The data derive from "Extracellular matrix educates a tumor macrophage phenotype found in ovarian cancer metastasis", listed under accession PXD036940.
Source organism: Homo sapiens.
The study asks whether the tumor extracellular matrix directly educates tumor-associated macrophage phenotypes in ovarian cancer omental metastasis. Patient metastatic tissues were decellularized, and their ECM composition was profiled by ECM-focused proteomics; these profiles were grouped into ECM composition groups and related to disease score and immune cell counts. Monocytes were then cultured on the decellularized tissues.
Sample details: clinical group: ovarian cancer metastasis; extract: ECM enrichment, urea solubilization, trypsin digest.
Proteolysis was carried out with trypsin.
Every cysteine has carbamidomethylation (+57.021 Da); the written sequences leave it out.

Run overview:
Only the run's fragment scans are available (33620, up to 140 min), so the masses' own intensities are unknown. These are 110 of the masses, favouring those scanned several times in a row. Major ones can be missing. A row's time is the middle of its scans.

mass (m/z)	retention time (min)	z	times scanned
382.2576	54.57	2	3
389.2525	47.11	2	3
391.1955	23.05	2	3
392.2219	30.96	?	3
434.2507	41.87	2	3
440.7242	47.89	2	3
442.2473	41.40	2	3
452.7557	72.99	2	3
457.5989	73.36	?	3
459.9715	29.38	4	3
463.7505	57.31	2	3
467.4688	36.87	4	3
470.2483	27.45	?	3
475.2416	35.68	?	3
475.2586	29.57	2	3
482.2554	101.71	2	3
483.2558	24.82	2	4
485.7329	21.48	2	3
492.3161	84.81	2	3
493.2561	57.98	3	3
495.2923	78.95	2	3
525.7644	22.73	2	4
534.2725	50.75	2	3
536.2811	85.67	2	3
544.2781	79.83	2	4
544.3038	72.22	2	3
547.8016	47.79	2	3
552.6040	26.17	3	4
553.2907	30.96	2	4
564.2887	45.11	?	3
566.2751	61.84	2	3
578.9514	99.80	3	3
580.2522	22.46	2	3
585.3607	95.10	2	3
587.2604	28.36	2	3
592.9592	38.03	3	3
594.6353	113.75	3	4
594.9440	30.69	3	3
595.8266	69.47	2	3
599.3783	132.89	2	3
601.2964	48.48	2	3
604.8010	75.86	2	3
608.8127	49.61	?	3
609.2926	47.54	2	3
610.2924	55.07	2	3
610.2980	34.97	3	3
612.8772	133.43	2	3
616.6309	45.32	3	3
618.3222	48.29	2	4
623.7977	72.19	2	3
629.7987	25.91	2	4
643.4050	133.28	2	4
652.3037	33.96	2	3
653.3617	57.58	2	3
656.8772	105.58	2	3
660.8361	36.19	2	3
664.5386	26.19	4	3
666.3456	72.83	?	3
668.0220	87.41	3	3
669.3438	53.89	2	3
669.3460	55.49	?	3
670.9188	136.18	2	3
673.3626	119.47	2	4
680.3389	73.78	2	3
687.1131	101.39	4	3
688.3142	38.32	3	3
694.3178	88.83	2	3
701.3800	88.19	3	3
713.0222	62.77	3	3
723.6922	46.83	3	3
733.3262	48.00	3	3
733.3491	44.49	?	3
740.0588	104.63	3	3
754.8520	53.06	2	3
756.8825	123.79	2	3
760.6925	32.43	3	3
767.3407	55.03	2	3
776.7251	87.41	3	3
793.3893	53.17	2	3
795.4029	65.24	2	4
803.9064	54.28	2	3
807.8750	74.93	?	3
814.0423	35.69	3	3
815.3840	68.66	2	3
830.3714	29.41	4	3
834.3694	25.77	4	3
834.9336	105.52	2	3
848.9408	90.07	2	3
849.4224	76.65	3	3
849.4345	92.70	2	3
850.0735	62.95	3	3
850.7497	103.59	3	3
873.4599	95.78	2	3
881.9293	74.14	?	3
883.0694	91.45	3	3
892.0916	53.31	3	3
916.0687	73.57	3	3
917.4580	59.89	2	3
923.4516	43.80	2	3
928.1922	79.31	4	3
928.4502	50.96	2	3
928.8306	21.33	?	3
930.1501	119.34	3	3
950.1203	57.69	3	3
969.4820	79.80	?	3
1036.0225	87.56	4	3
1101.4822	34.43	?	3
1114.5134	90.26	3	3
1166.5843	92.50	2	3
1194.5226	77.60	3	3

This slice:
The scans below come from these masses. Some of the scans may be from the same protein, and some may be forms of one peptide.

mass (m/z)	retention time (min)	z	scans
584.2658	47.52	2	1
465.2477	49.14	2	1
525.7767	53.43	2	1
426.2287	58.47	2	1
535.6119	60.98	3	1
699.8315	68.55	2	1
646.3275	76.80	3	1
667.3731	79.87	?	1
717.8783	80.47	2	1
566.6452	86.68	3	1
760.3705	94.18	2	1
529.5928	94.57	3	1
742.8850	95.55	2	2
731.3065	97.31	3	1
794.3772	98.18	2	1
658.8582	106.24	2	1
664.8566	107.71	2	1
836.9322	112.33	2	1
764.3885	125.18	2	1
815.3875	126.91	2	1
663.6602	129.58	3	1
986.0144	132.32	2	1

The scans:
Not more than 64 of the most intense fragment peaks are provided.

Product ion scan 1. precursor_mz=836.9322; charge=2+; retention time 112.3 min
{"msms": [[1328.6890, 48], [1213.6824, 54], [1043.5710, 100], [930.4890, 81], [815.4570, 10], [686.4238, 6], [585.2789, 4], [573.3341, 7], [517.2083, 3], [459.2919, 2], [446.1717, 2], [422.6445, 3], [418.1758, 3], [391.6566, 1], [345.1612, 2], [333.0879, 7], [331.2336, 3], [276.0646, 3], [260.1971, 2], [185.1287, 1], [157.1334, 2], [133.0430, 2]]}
Matches:
- ALCDGLIDELNQALK	99%
From: Enoyl-CoA hydratase, mitochondrial (ECHS1, P30084)
Fragment assignments:
| m/z | ion |
|---|---|
| 133.0430 | C(cam) immonium |
| 157.1334 | a2 |
| 185.1287 | b2 |
| 260.1971 | y2 |
| 276.0646 | internal CD |
| 331.2336 | y3 |
| 333.0879 | internal CDG |
| 345.1612 | b3 |
| 446.1717 | internal LCDG |
| 459.2919 | y4 |
| 517.2083 | b5 |
| 573.3341 | y5 |
| 686.4238 | y6 |
| 815.4570 | y7 |
| 930.4890 | y8 |
| 1043.5710 | y9 |
| 1213.6824 | y11 |

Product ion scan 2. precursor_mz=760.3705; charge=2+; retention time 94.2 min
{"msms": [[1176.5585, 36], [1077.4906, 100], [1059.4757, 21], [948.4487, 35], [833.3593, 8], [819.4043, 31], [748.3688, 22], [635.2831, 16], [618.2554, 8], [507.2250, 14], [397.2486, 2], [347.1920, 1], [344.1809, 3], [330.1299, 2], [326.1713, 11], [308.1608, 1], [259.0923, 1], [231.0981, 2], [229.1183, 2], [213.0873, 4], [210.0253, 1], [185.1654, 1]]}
Matches:
- ETLVEEAIQCAEK	99%
From: Enoyl-CoA hydratase, mitochondrial (ECHS1, P30084)
Fragment assignments:
| m/z | ion |
|---|---|
| 213.0873 | b2-18 |
| 229.1183 | internal VE |
| 231.0981 | b2 |
| 259.0923 | internal EE |
| 326.1713 | b3-18 |
| 330.1299 | internal EEA |
| 344.1809 | b3 |
| 347.1920 | y3 |
| 507.2250 | y4 |
| 618.2554 | y5-17 |
| 635.2831 | y5 |
| 748.3688 | y6 |
| 819.4043 | y7 |
| 948.4487 | y8 |
| 1059.4757 | y9-18 |
| 1077.4906 | y9 |
| 1176.5585 | y10 |

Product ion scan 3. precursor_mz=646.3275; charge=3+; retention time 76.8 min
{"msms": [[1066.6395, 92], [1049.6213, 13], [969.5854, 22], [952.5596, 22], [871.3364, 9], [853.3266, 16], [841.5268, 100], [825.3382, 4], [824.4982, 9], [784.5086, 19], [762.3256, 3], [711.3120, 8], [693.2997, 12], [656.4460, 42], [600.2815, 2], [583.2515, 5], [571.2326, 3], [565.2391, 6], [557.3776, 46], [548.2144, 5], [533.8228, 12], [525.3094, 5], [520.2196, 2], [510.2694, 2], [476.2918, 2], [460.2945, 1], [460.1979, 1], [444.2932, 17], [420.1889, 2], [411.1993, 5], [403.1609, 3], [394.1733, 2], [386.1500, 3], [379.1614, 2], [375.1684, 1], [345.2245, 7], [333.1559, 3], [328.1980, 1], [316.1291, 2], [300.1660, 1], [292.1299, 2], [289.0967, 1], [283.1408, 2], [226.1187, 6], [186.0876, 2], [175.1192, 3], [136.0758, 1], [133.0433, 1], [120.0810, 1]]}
Matches:
- QGFSYQCPQGQVIVAVR	99%
From: Dermatopontin (DPT, Q07507)
Fragment assignments:
| m/z | ion |
|---|---|
| 120.0810 | F immonium |
| 133.0433 | C(cam) immonium |
| 136.0758 | Y immonium |
| 175.1192 | y1 |
| 186.0876 | b2 |
| 226.1187 | internal PQ |
| 283.1408 | internal PQG |
| 289.0967 | internal QC |
| 292.1299 | internal YQ |
| 316.1291 | b3-17 |
| 328.1980 | y3-17 |
| 333.1559 | b3 |
| 345.2245 | y3 |
| 379.1614 | internal SYQ |
| 386.1500 | internal QCP |
| 403.1609 | b4-17 |
| 411.1993 | internal PQGQ |
| 420.1889 | b4 |
| 444.2932 | y4 |
| 510.2694 | internal PQGQV |
| 525.3094 | y10-17^2 |
| 533.8228 | y10^2 |
| 557.3776 | y5 |
| 565.2391 | b5-18 |
| 583.2515 | b5 |
| 656.4460 | y6 |
| 693.2997 | b6-18 |
| 711.3120 | b6 |
| 784.5086 | y7 |
| 824.4982 | y8-17 |
| 841.5268 | y8 |
| 853.3266 | b7-18 |
| 871.3364 | b7 |
| 952.5596 | y9-17 |
| 969.5854 | y9 |
| 1049.6213 | y10-17 |
| 1066.6395 | y10 |

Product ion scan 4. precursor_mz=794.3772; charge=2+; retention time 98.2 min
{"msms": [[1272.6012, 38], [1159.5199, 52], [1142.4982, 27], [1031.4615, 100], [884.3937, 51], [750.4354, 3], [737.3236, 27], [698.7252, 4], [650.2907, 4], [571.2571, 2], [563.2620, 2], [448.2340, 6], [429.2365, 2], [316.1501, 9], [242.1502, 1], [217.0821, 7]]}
Matches:
- SQ[Deamidated]VLQFFSSDICR	98%
From: Platelet glycoprotein 4 (CD36, P16671)
Fragment assignments:
| m/z | ion |
|---|---|
| 217.0821 | b2 |
| 242.1502 | internal LQ |
| 316.1501 | b3 |
| 429.2365 | b4 |
| 448.2340 | y3 |
| 563.2620 | y4 |
| 571.2571 | y9-18^2 |
| 650.2907 | y5 |
| 737.3236 | y6 |
| 884.3937 | y7 |
| 1031.4615 | y8 |
| 1142.4982 | y9-17 |
| 1159.5199 | y9 |
| 1272.6012 | y10 |

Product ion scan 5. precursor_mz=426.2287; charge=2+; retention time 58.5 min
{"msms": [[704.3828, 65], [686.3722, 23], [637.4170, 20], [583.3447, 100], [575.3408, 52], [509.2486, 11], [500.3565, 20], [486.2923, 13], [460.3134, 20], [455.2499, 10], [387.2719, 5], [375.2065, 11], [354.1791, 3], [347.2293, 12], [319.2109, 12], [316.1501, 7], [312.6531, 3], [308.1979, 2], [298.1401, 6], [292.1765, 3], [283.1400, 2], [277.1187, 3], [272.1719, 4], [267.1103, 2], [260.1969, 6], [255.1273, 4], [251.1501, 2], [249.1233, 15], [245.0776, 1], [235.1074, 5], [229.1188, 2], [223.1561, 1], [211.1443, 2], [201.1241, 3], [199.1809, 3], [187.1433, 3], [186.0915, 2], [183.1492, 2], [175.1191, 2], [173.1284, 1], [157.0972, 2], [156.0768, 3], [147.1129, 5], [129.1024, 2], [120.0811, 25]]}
Matches:
- FEDLSLK	99%
From: Trifunctional enzyme subunit alpha, mitochondrial (HADHA, P40939)
Fragment assignments:
| m/z | ion |
|---|---|
| 120.0811 | F immonium |
| 129.1024 | y1-18 |
| 147.1129 | y1 |
| 173.1284 | internal LS-28 |
| 201.1241 | internal LS |
| 229.1188 | internal DL |
| 245.0776 | internal ED |
| 249.1233 | a2 |
| 260.1969 | y2 |
| 277.1187 | b2 |
| 298.1401 | internal DLS-18 |
| 316.1501 | internal DLS |
| 347.2293 | y3 |
| 460.3134 | y4 |
| 575.3408 | y5 |
| 686.3722 | y6-18 |
| 704.3828 | y6 |

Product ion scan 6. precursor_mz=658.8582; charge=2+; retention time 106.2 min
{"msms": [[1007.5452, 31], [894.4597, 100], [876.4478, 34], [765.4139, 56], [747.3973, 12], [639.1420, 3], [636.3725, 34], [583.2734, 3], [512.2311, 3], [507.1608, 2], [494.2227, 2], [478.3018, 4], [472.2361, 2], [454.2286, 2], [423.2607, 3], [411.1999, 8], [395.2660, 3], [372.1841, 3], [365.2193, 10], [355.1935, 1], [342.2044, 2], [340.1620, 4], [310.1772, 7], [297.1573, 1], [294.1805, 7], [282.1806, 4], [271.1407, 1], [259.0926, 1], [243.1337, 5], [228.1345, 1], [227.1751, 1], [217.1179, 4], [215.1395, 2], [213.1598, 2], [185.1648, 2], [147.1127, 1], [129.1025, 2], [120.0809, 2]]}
Matches:
- [Gln->pyro-Glu]-QVVLEEGTIAFK	99%
From: Platelet glycoprotein 4 (CD36, P16671)
Fragment assignments:
| m/z | ion |
|---|---|
| 120.0809 | F immonium |
| 129.1025 | y1-18 |
| 147.1127 | y1 |
| 185.1648 | internal VL-28 |
| 213.1598 | internal VL |
| 215.1395 | internal TI |
| 243.1337 | internal LE |
| 259.0926 | internal EE |
| 282.1806 | a3 |
| 294.1805 | y2 |
| 310.1772 | b3 |
| 342.2044 | internal VLE |
| 365.2193 | y3 |
| 395.2660 | a4 |
| 423.2607 | b4 |
| 478.3018 | y4 |
| 636.3725 | y6 |
| 747.3973 | y7-18 |
| 765.4139 | y7 |
| 876.4478 | y8-18 |
| 894.4597 | y8 |
| 1007.5452 | y9 |

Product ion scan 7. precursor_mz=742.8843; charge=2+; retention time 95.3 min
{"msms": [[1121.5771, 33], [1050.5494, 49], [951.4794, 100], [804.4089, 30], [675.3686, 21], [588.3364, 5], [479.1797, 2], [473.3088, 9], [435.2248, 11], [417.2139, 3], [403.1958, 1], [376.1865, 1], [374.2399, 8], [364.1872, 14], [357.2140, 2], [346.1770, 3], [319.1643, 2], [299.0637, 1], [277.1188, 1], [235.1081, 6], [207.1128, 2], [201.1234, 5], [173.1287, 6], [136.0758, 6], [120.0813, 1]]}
Matches:
- SIYAVFESDVNLK	99%
From: Platelet glycoprotein 4 (CD36, P16671)
Fragment assignments:
| m/z | ion |
|---|---|
| 120.0813 | F immonium |
| 136.0758 | Y immonium |
| 173.1287 | a2 |
| 201.1234 | b2 |
| 207.1128 | internal YA-28 |
| 235.1081 | internal YA |
| 277.1188 | internal FE |
| 346.1770 | b3-18 |
| 357.2140 | y3-17 |
| 364.1872 | b3 |
| 374.2399 | y3 |
| 376.1865 | internal VFE |
| 417.2139 | b4-18 |
| 435.2248 | b4 |
| 473.3088 | y4 |
| 479.1797 | internal FESD |
| 588.3364 | y5 |
| 675.3686 | y6 |
| 804.4089 | y7 |
| 951.4794 | y8 |
| 1050.5494 | y9 |
| 1121.5771 | y10 |

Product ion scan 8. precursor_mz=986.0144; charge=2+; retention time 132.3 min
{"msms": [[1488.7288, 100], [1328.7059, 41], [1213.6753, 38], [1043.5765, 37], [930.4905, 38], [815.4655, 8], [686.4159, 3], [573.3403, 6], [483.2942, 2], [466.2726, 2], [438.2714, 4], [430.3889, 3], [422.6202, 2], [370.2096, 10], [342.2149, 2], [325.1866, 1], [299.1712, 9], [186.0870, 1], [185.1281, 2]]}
Compared with scan 1, the neutral mass is about 298.16 Da heavier. Recurring here: scan 1's b2, y5, y6, y7, y8, y9 and y11.
Matches:
- ALNALCDGLIDELNQALK	99%
From: Enoyl-CoA hydratase, mitochondrial (ECHS1, P30084)
Fragment assignments:
| m/z | ion |
|---|---|
| 185.1281 | b2 |
| 186.0870 | internal NA |
| 299.1712 | b3 |
| 342.2149 | a4 |
| 370.2096 | b4 |
| 466.2726 | b5-17 |
| 483.2942 | b5 |
| 573.3403 | y5 |
| 686.4159 | y6 |
| 815.4655 | y7 |
| 930.4905 | y8 |
| 1043.5765 | y9 |
| 1213.6753 | y11 |
| 1328.7059 | y12 |
| 1488.7288 | y13 |

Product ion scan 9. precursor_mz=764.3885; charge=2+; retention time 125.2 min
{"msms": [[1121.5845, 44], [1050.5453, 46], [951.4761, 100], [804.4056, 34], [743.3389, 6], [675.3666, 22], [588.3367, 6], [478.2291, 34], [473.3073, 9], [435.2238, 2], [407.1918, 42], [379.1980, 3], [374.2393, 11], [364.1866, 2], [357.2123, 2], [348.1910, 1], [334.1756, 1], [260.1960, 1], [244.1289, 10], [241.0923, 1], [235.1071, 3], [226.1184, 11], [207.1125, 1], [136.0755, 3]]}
Compared with scan 7, the neutral mass is about 43.01 Da heavier. The peaks in common include scan 7's y3, y4, y5, y6, y7, y8, y9 and y10. Moved by the same mass: scan 7's b2 to 244.1289, b3 to 407.1918, b4 to 478.2291.
Matches:
- [Carbamyl]-SIYAVFESDVNLK	90%
From: Platelet glycoprotein 4 (CD36, P16671)
Fragment assignments:
| m/z | ion |
|---|---|
| 136.0755 | Y immonium |
| 207.1125 | internal YA-28 |
| 226.1184 | b2-18 |
| 235.1071 | internal YA |
| 244.1289 | b2 |
| 260.1960 | y2 |
| 334.1756 | internal YAV |
| 348.1910 | internal IYA |
| 357.2123 | y3-17 |
| 374.2393 | y3 |
| 379.1980 | a3 |
| 407.1918 | b3 |
| 473.3073 | y4 |
| 478.2291 | b4 |
| 588.3367 | y5 |
| 675.3666 | y6 |
| 804.4056 | y7 |
| 951.4761 | y8 |
| 1050.5453 | y9 |
| 1121.5845 | y10 |

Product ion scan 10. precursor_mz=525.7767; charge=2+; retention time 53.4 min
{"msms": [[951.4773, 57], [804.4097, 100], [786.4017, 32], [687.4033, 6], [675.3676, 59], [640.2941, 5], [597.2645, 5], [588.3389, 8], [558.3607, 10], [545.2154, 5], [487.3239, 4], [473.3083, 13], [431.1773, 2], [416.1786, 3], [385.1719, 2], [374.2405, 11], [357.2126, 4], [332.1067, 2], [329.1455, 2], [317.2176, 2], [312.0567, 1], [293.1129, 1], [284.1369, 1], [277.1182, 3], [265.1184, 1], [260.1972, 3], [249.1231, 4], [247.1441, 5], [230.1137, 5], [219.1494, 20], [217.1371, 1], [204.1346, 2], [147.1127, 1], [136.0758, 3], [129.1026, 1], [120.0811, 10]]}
Compared with scan 7, this peptide measures about 434.22 Da lighter. Recurring here: that scan's y3, y4, y5, y6, y7 and y8.
Matches:
- VFESDVNLK	99%
From: Platelet glycoprotein 4 (CD36, P16671)
Fragment assignments:
| m/z | ion |
|---|---|
| 120.0811 | F immonium |
| 129.1026 | y1-18 |
| 147.1127 | y1 |
| 219.1494 | a2 |
| 247.1441 | b2 |
| 249.1231 | internal FE-28 |
| 260.1972 | y2 |
| 277.1182 | internal FE |
| 329.1455 | internal DVN |
| 332.1067 | internal ESD |
| 357.2126 | y3-17 |
| 374.2405 | y3 |
| 416.1786 | internal SDVN |
| 431.1773 | internal ESDV |
| 473.3083 | y4 |
| 588.3389 | y5 |
| 675.3676 | y6 |
| 786.4017 | y7-18 |
| 804.4097 | y7 |
| 951.4773 | y8 |

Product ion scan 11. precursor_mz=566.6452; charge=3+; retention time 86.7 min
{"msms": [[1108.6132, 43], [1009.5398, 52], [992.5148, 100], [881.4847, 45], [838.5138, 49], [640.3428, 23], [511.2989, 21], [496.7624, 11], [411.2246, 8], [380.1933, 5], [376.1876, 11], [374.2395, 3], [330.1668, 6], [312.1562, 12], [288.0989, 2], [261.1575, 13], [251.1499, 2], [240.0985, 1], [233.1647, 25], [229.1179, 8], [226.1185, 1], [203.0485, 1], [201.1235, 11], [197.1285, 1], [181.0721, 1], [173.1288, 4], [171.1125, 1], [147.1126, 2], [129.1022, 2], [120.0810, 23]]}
Matches:
- FLDLTVQQIEHLNK	99%
From: UTP--glucose-1-phosphate uridylyltransferase (UGP2, Q16851)
Fragment assignments:
| m/z | ion |
|---|---|
| 120.0810 | F immonium |
| 129.1022 | y1-18 |
| 147.1126 | y1 |
| 173.1288 | internal TV-28 |
| 201.1235 | internal TV |
| 229.1179 | internal LD |
| 233.1647 | a2 |
| 251.1499 | internal HL |
| 261.1575 | b2 |
| 312.1562 | internal DLT-18 |
| 330.1668 | internal DLT |
| 374.2395 | y3 |
| 376.1876 | b3 |
| 380.1933 | internal IEH |
| 496.7624 | y8-17^2 |
| 511.2989 | y4 |
| 640.3428 | y5 |
| 881.4847 | y7 |
| 992.5148 | y8-17 |
| 1009.5398 | y8 |
| 1108.6132 | y9 |

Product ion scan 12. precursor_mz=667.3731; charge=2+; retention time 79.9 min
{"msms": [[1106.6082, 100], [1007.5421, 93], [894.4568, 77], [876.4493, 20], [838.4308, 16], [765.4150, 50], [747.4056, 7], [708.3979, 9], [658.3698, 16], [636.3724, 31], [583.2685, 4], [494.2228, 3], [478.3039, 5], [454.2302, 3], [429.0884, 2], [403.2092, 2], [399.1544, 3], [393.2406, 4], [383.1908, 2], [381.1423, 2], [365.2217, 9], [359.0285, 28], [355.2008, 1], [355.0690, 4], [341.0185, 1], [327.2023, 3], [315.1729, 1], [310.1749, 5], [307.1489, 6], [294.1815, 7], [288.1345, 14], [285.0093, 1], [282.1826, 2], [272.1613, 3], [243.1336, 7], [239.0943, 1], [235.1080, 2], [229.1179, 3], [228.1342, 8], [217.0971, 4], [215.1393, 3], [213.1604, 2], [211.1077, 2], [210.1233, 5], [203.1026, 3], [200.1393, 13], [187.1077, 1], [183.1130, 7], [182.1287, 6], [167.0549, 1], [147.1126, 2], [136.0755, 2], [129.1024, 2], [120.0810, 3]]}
Relative to scan 6, this peptide measures about 17.03 Da heavier. Recurring here: that scan's y1, y2, y3, y4, y6, y7, y8 and y9. Shifted by that mass: scan 6's b3 to 327.2023.
Matches:
- QVVLEEGTIAFK	99%
From: Platelet glycoprotein 4 (CD36, P16671)
Fragment assignments:
| m/z | ion |
|---|---|
| 120.0810 | F immonium |
| 129.1024 | y1-18 |
| 147.1126 | y1 |
| 200.1393 | a2 |
| 210.1233 | b2-18 |
| 211.1077 | b2-17 |
| 213.1604 | internal VL |
| 215.1393 | internal TI |
| 228.1342 | b2 |
| 243.1336 | internal LE |
| 272.1613 | internal GTI |
| 294.1815 | y2 |
| 310.1749 | b3-17 |
| 327.2023 | b3 |
| 365.2217 | y3 |
| 478.3039 | y4 |
| 636.3724 | y6 |
| 658.3698 | precursor-18^2 |
| 747.4056 | y7-18 |
| 765.4150 | y7 |
| 838.4308 | b8-18 |
| 876.4493 | y8-18 |
| 894.4568 | y8 |
| 1007.5421 | y9 |
| 1106.6082 | y10 |

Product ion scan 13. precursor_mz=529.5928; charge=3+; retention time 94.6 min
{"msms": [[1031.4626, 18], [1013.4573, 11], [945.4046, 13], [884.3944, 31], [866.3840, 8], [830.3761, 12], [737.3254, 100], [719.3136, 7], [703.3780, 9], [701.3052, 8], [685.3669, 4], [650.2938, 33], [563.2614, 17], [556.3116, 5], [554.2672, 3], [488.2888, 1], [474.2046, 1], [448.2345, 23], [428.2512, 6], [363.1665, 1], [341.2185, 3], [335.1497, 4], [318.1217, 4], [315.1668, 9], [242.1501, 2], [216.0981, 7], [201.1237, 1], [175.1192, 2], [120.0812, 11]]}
Compared with scan 4, the neutral mass is about 0.98 Da lighter. Recurring here: scan 4's y3, y4, y5, y6, y7 and y8. Moved by the same mass: that scan's b2 to 216.0981, b3 to 315.1668, b4 to 428.2512.
Matches:
- SQVLQFFSSDICR	99%
From: Platelet glycoprotein 4 (CD36, P16671)
Fragment assignments:
| m/z | ion |
|---|---|
| 120.0812 | F immonium |
| 175.1192 | y1 |
| 216.0981 | b2 |
| 242.1501 | internal LQ |
| 315.1668 | b3 |
| 318.1217 | y2-17 |
| 335.1497 | y2 |
| 341.2185 | internal QVL |
| 428.2512 | b4 |
| 448.2345 | y3 |
| 488.2888 | internal VLQF |
| 556.3116 | b5 |
| 563.2614 | y4 |
| 650.2938 | y5 |
| 685.3669 | b6-18 |
| 703.3780 | b6 |
| 719.3136 | y6-18 |
| 737.3254 | y6 |
| 866.3840 | y7-18 |
| 884.3944 | y7 |
| 1013.4573 | y8-18 |
| 1031.4626 | y8 |

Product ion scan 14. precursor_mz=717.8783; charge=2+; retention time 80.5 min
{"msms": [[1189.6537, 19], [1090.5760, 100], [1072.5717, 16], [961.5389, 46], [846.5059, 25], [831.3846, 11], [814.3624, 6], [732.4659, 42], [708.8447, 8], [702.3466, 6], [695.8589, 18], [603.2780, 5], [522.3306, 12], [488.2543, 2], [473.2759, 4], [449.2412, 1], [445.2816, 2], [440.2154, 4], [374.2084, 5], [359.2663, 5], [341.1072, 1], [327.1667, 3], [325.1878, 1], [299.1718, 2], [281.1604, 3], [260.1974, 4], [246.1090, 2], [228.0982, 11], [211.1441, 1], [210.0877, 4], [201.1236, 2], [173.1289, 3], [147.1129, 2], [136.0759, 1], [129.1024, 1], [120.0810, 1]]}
Matches:
- GSTVEDNPLYVLK	99%
From: Mast cell carboxypeptidase A (CPA3, P15088)
Fragment assignments:
| m/z | ion |
|---|---|
| 129.1024 | y1-18 |
| 136.0759 | Y immonium |
| 147.1129 | y1 |
| 173.1289 | internal TV-28 |
| 201.1236 | internal TV |
| 211.1441 | internal PL |
| 228.0982 | b3-18 |
| 246.1090 | b3 |
| 260.1974 | y2 |
| 325.1878 | internal NPL |
| 327.1667 | b4-18 |
| 359.2663 | y3 |
| 374.2084 | internal PLY |
| 440.2154 | internal DNPL |
| 473.2759 | internal PLYV |
| 488.2543 | internal NPLY |
| 522.3306 | y4 |
| 732.4659 | y6 |
| 846.5059 | y7 |
| 961.5389 | y8 |
| 1072.5717 | y9-18 |
| 1090.5760 | y9 |
| 1189.6537 | y10 |

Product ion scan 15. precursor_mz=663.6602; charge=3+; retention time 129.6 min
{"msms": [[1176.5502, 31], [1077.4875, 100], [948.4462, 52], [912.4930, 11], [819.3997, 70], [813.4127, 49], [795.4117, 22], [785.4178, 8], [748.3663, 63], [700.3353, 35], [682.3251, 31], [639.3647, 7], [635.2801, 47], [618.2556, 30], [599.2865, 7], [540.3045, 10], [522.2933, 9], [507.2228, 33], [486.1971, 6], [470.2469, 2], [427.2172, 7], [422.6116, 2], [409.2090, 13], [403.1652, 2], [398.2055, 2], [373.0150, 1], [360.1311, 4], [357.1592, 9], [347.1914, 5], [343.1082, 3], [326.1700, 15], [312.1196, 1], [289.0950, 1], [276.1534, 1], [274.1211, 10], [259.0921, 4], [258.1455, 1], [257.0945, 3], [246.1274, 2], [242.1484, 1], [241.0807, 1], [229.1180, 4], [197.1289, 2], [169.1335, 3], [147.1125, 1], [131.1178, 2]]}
Relative to scan 2, the neutral mass is about 469.23 Da heavier. Recurring here: scan 2's y3, y4, y5, y6, y7, y8, y9 and y10. Shifted by that mass: that scan's b2 to 700.3353 (b6 here), b3 to 813.4127 (b7 here).
Matches:
- ICPVETLVEEAIQCAEK	99%
From: Enoyl-CoA hydratase, mitochondrial (ECHS1, P30084)
Fragment assignments:
| m/z | ion |
|---|---|
| 147.1125 | y1 |
| 169.1335 | internal PV-28 |
| 197.1289 | internal PV |
| 229.1180 | internal VE |
| 241.0807 | internal EE-18 |
| 242.1484 | internal IQ |
| 246.1274 | a2 |
| 258.1455 | y2-18 |
| 259.0921 | internal EE |
| 274.1211 | b2 |
| 276.1534 | y2 |
| 289.0950 | internal QC |
| 326.1700 | internal PVE |
| 347.1914 | y3 |
| 357.1592 | internal CPV |
| 360.1311 | internal QCA |
| 427.2172 | internal PVET |
| 470.2469 | b4 |
| 507.2228 | y4 |
| 540.3045 | internal PVETL |
| 599.2865 | b5 |
| 618.2556 | y5-17 |
| 635.2801 | y5 |
| 682.3251 | b6-18 |
| 700.3353 | b6 |
| 748.3663 | y6 |
| 785.4178 | a7 |
| 795.4117 | b7-18 |
| 813.4127 | b7 |
| 819.3997 | y7 |
| 912.4930 | b8 |
| 948.4462 | y8 |
| 1077.4875 | y9 |
| 1176.5502 | y10 |

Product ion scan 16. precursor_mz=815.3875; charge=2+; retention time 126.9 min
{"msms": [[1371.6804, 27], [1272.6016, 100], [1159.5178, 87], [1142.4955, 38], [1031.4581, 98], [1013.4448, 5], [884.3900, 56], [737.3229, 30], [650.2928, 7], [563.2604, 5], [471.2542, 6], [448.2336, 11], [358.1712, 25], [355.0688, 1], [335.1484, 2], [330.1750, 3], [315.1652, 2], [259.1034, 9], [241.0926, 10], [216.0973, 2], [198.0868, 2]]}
Against scan 13, the neutral mass is about 43.00 Da heavier. Recurring here: that scan's y2, y3, y4, y5, y6, y7 and y8. Shifted by that mass: that scan's b2 to 259.1034, b3 to 358.1712, b4 to 471.2542.
Matches:
- [Carbamyl]-SQVLQFFSSDICR	85%
From: Platelet glycoprotein 4 (CD36, P16671)
Fragment assignments:
| m/z | ion |
|---|---|
| 241.0926 | b2-18 |
| 259.1034 | b2 |
| 330.1750 | a3 |
| 335.1484 | y2 |
| 358.1712 | b3 |
| 448.2336 | y3 |
| 471.2542 | b4 |
| 563.2604 | y4 |
| 650.2928 | y5 |
| 737.3229 | y6 |
| 884.3900 | y7 |
| 1013.4448 | y8-18 |
| 1031.4581 | y8 |
| 1142.4955 | y9-17 |
| 1159.5178 | y9 |
| 1272.6016 | y10 |
| 1371.6804 | y11 |

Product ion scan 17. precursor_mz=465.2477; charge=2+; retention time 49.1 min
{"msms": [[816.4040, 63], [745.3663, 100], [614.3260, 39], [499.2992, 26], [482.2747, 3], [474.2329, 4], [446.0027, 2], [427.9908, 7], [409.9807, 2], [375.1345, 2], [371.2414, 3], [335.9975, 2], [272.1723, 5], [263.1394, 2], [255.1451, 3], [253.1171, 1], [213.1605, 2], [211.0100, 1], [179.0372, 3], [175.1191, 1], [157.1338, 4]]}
Matches:
- LAMDQVPR	99%
From: NAD(P) transhydrogenase, mitochondrial (NNT, Q13423)
Fragment assignments:
| m/z | ion |
|---|---|
| 157.1338 | a2 |
| 175.1191 | y1 |
| 255.1451 | y2-17 |
| 272.1723 | y2 |
| 371.2414 | y3 |
| 375.1345 | internal MDQ |
| 482.2747 | y4-17 |
| 499.2992 | y4 |
| 614.3260 | y5 |
| 745.3663 | y6 |
| 816.4040 | y7 |

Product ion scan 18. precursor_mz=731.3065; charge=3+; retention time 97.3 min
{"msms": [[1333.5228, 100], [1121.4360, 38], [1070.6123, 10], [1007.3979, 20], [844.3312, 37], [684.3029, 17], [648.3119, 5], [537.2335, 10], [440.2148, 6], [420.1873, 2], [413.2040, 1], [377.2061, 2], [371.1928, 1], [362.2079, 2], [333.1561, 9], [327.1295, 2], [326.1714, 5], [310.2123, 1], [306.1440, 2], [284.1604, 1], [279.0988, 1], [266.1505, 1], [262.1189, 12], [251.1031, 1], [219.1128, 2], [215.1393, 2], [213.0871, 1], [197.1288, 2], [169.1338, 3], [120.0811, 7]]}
Matches:
- [Carbamyl]-AFASPVENPDNYCFCTEK	80%
From: Platelet glycoprotein 4 (CD36, P16671), if the peptide is right
Fragment assignments:
| m/z | ion |
|---|---|
| 120.0811 | F immonium |
| 169.1338 | internal PV-28 |
| 197.1288 | internal PV |
| 213.0871 | internal PD |
| 219.1128 | internal FA |
| 262.1189 | b2 |
| 266.1505 | internal SPV-18 |
| 284.1604 | internal SPV |
| 306.1440 | internal FAS |
| 326.1714 | internal PVE |
| 327.1295 | internal NPD |
| 333.1561 | b3 |
| 377.2061 | y3 |
| 413.2040 | internal SPVE |
| 420.1873 | b4 |
| 440.2148 | internal PVEN |
| 537.2335 | y4 |
| 684.3029 | y5 |
| 844.3312 | y6 |
| 1007.3979 | y7 |
| 1121.4360 | y8 |
| 1333.5228 | y10 |

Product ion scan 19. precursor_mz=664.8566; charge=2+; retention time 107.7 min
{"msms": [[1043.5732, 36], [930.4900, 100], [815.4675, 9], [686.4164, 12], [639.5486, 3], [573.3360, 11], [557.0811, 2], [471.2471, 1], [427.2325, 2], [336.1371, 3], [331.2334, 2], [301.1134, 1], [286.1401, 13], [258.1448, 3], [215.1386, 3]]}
Against scan 1, the neutral mass is about 344.15 Da lighter. Recurring here: that scan's y3, y5, y6, y7, y8 and y9.
Matches:
- DGLIDELNQALK	99%
From: Enoyl-CoA hydratase, mitochondrial (ECHS1, P30084)
Fragment assignments:
| m/z | ion |
|---|---|
| 258.1448 | a3 |
| 286.1401 | b3 |
| 331.2334 | y3 |
| 427.2325 | internal LNQA |
| 471.2471 | internal LIDE |
| 573.3360 | y5 |
| 686.4164 | y6 |
| 815.4675 | y7 |
| 930.4900 | y8 |
| 1043.5732 | y9 |

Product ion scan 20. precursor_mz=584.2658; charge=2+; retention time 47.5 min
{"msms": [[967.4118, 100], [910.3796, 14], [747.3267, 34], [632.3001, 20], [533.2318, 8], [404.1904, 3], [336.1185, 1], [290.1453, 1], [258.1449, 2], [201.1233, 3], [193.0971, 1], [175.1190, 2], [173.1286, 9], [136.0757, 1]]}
Matches:
- SLGYDVENDR	99%
From: Alpha-actinin-4 (ACTN4, O43707)
Fragment assignments:
| m/z | ion |
|---|---|
| 136.0757 | Y immonium |
| 173.1286 | a2 |
| 175.1190 | y1 |
| 201.1233 | b2 |
| 258.1449 | b3 |
| 290.1453 | y2 |
| 336.1185 | internal GYD |
| 404.1904 | y3 |
| 533.2318 | y4 |
| 632.3001 | y5 |
| 747.3267 | y6 |
| 967.4118 | y8 |

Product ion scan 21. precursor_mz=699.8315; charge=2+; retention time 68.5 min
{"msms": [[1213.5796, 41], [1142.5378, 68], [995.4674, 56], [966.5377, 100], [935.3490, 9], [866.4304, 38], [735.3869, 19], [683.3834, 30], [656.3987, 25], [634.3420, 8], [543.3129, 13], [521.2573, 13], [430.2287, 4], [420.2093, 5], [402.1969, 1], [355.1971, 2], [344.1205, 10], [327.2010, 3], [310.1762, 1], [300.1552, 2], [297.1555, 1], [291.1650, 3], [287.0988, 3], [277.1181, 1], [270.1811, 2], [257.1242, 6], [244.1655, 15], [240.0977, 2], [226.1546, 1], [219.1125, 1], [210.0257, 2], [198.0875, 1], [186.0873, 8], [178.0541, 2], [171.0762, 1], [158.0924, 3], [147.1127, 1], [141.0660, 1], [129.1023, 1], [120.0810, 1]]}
Matches:
- NAAFEMTLTEGSK	99%
From: Enoyl-CoA hydratase, mitochondrial (ECHS1, P30084)
Fragment assignments:
| m/z | ion |
|---|---|
| 120.0810 | F immonium |
| 129.1023 | y1-18 |
| 147.1127 | y1 |
| 158.0924 | a2 |
| 186.0873 | b2 |
| 219.1125 | internal AF |
| 240.0977 | b3-17 |
| 257.1242 | b3 |
| 277.1181 | internal FE |
| 291.1650 | y3 |
| 402.1969 | y4-18 |
| 420.2093 | y4 |
| 521.2573 | y5 |
| 634.3420 | y6 |
| 735.3869 | y7 |
| 866.4304 | y8 |
| 995.4674 | y9 |
| 1142.5378 | y10 |
| 1213.5796 | y11 |

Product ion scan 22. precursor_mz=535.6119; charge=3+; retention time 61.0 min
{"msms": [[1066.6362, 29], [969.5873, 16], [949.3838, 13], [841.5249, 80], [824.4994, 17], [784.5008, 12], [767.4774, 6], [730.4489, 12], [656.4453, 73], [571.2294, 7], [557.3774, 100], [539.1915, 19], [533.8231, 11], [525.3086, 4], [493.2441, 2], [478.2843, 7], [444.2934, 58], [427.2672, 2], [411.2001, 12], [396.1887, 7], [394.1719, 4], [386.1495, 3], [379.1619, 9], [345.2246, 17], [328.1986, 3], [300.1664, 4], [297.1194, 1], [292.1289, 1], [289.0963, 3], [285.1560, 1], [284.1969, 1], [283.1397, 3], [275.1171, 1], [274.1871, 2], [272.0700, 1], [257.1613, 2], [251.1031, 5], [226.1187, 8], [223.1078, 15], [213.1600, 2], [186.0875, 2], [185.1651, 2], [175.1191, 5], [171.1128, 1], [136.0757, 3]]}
Compared with scan 3, the neutral mass is about 332.15 Da lighter. The peaks in common include that scan's y4, y5, y6, y7, y8, y9, y10 and y10^2. Moved by the same mass: scan 3's b5 to 251.1031 (b2 here), b6 to 379.1619 (b3 here), b7 to 539.1915 (b4 here).
Matches:
- SYQCPQGQVIVAVR	99%
From: Dermatopontin (DPT, Q07507)
Fragment assignments:
| m/z | ion |
|---|---|
| 136.0757 | Y immonium |
| 171.1128 | internal VA |
| 175.1191 | y1 |
| 185.1651 | internal VI-28 |
| 186.0875 | internal QG |
| 213.1600 | internal VI |
| 223.1078 | a2 |
| 226.1187 | internal PQ |
| 251.1031 | b2 |
| 257.1613 | y2-17 |
| 274.1871 | y2 |
| 283.1397 | internal PQG |
| 284.1969 | internal IVA |
| 285.1560 | internal GQV |
| 289.0963 | internal QC |
| 292.1289 | internal YQ |
| 328.1986 | y3-17 |
| 345.2246 | y3 |
| 379.1619 | b3 |
| 386.1495 | internal QCP |
| 411.2001 | internal PQGQ |
| 427.2672 | y4-17 |
| 444.2934 | y4 |
| 525.3086 | y10-17^2 |
| 533.8231 | y10^2 |
| 539.1915 | b4 |
| 557.3774 | y5 |
| 656.4453 | y6 |
| 767.4774 | y7-17 |
| 784.5008 | y7 |
| 824.4994 | y8-17 |
| 841.5249 | y8 |
| 949.3838 | b8 |
| 969.5873 | y9 |
| 1066.6362 | y10 |

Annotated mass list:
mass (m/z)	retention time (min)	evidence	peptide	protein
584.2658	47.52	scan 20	SLGYDVENDR	ACTN4
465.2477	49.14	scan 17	LAMDQVPR	NNT
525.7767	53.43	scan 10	VFESDVNLK	CD36
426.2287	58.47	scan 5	FEDLSLK	HADHA
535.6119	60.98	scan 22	SYQCPQGQVIVAVR	DPT
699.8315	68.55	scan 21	NAAFEMTLTEGSK	ECHS1
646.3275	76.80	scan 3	QGFSYQCPQGQVIVAVR	DPT
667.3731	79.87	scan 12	QVVLEEGTIAFK	CD36
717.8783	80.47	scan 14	GSTVEDNPLYVLK	CPA3
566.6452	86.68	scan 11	FLDLTVQQIEHLNK	UGP2
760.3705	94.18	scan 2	ETLVEEAIQCAEK	ECHS1
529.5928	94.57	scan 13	SQVLQFFSSDICR	CD36
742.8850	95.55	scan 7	SIYAVFESDVNLK	CD36
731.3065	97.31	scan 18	[Carbamyl]-AFASPVENPDNYCFCTEK (uncertain)	CD36, if the peptide is right
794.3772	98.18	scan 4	SQ[Deamidated]VLQFFSSDICR	CD36
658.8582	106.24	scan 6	[Gln->pyro-Glu]-QVVLEEGTIAFK	CD36
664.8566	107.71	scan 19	DGLIDELNQALK	ECHS1
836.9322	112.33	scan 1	ALCDGLIDELNQALK	ECHS1
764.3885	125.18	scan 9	[Carbamyl]-SIYAVFESDVNLK	CD36
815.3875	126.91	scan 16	[Carbamyl]-SQVLQFFSSDICR	CD36
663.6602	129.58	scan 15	ICPVETLVEEAIQCAEK	ECHS1
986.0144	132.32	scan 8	ALNALCDGLIDELNQALK	ECHS1

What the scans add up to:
- Scans 1, 2, 8, 15, 19 and 21: 6 peptides of Enoyl-CoA hydratase, mitochondrial (ECHS1, P30084). These scans cover residues 57-74, 212-228 and 245-257 of its 290 residues.
- Scans 3 and 22: 2 peptides of Dermatopontin (DPT, Q07507). These scans cover residues 44-60 of its 201 residues.
- Scans 4, 6, 7, 9, 10, 12, 13 and 16: 4 peptides of Platelet glycoprotein 4 (CD36, P16671). These scans cover residues 41-52 and 261-286 of its 472 residues. Scan 18 may belong here too.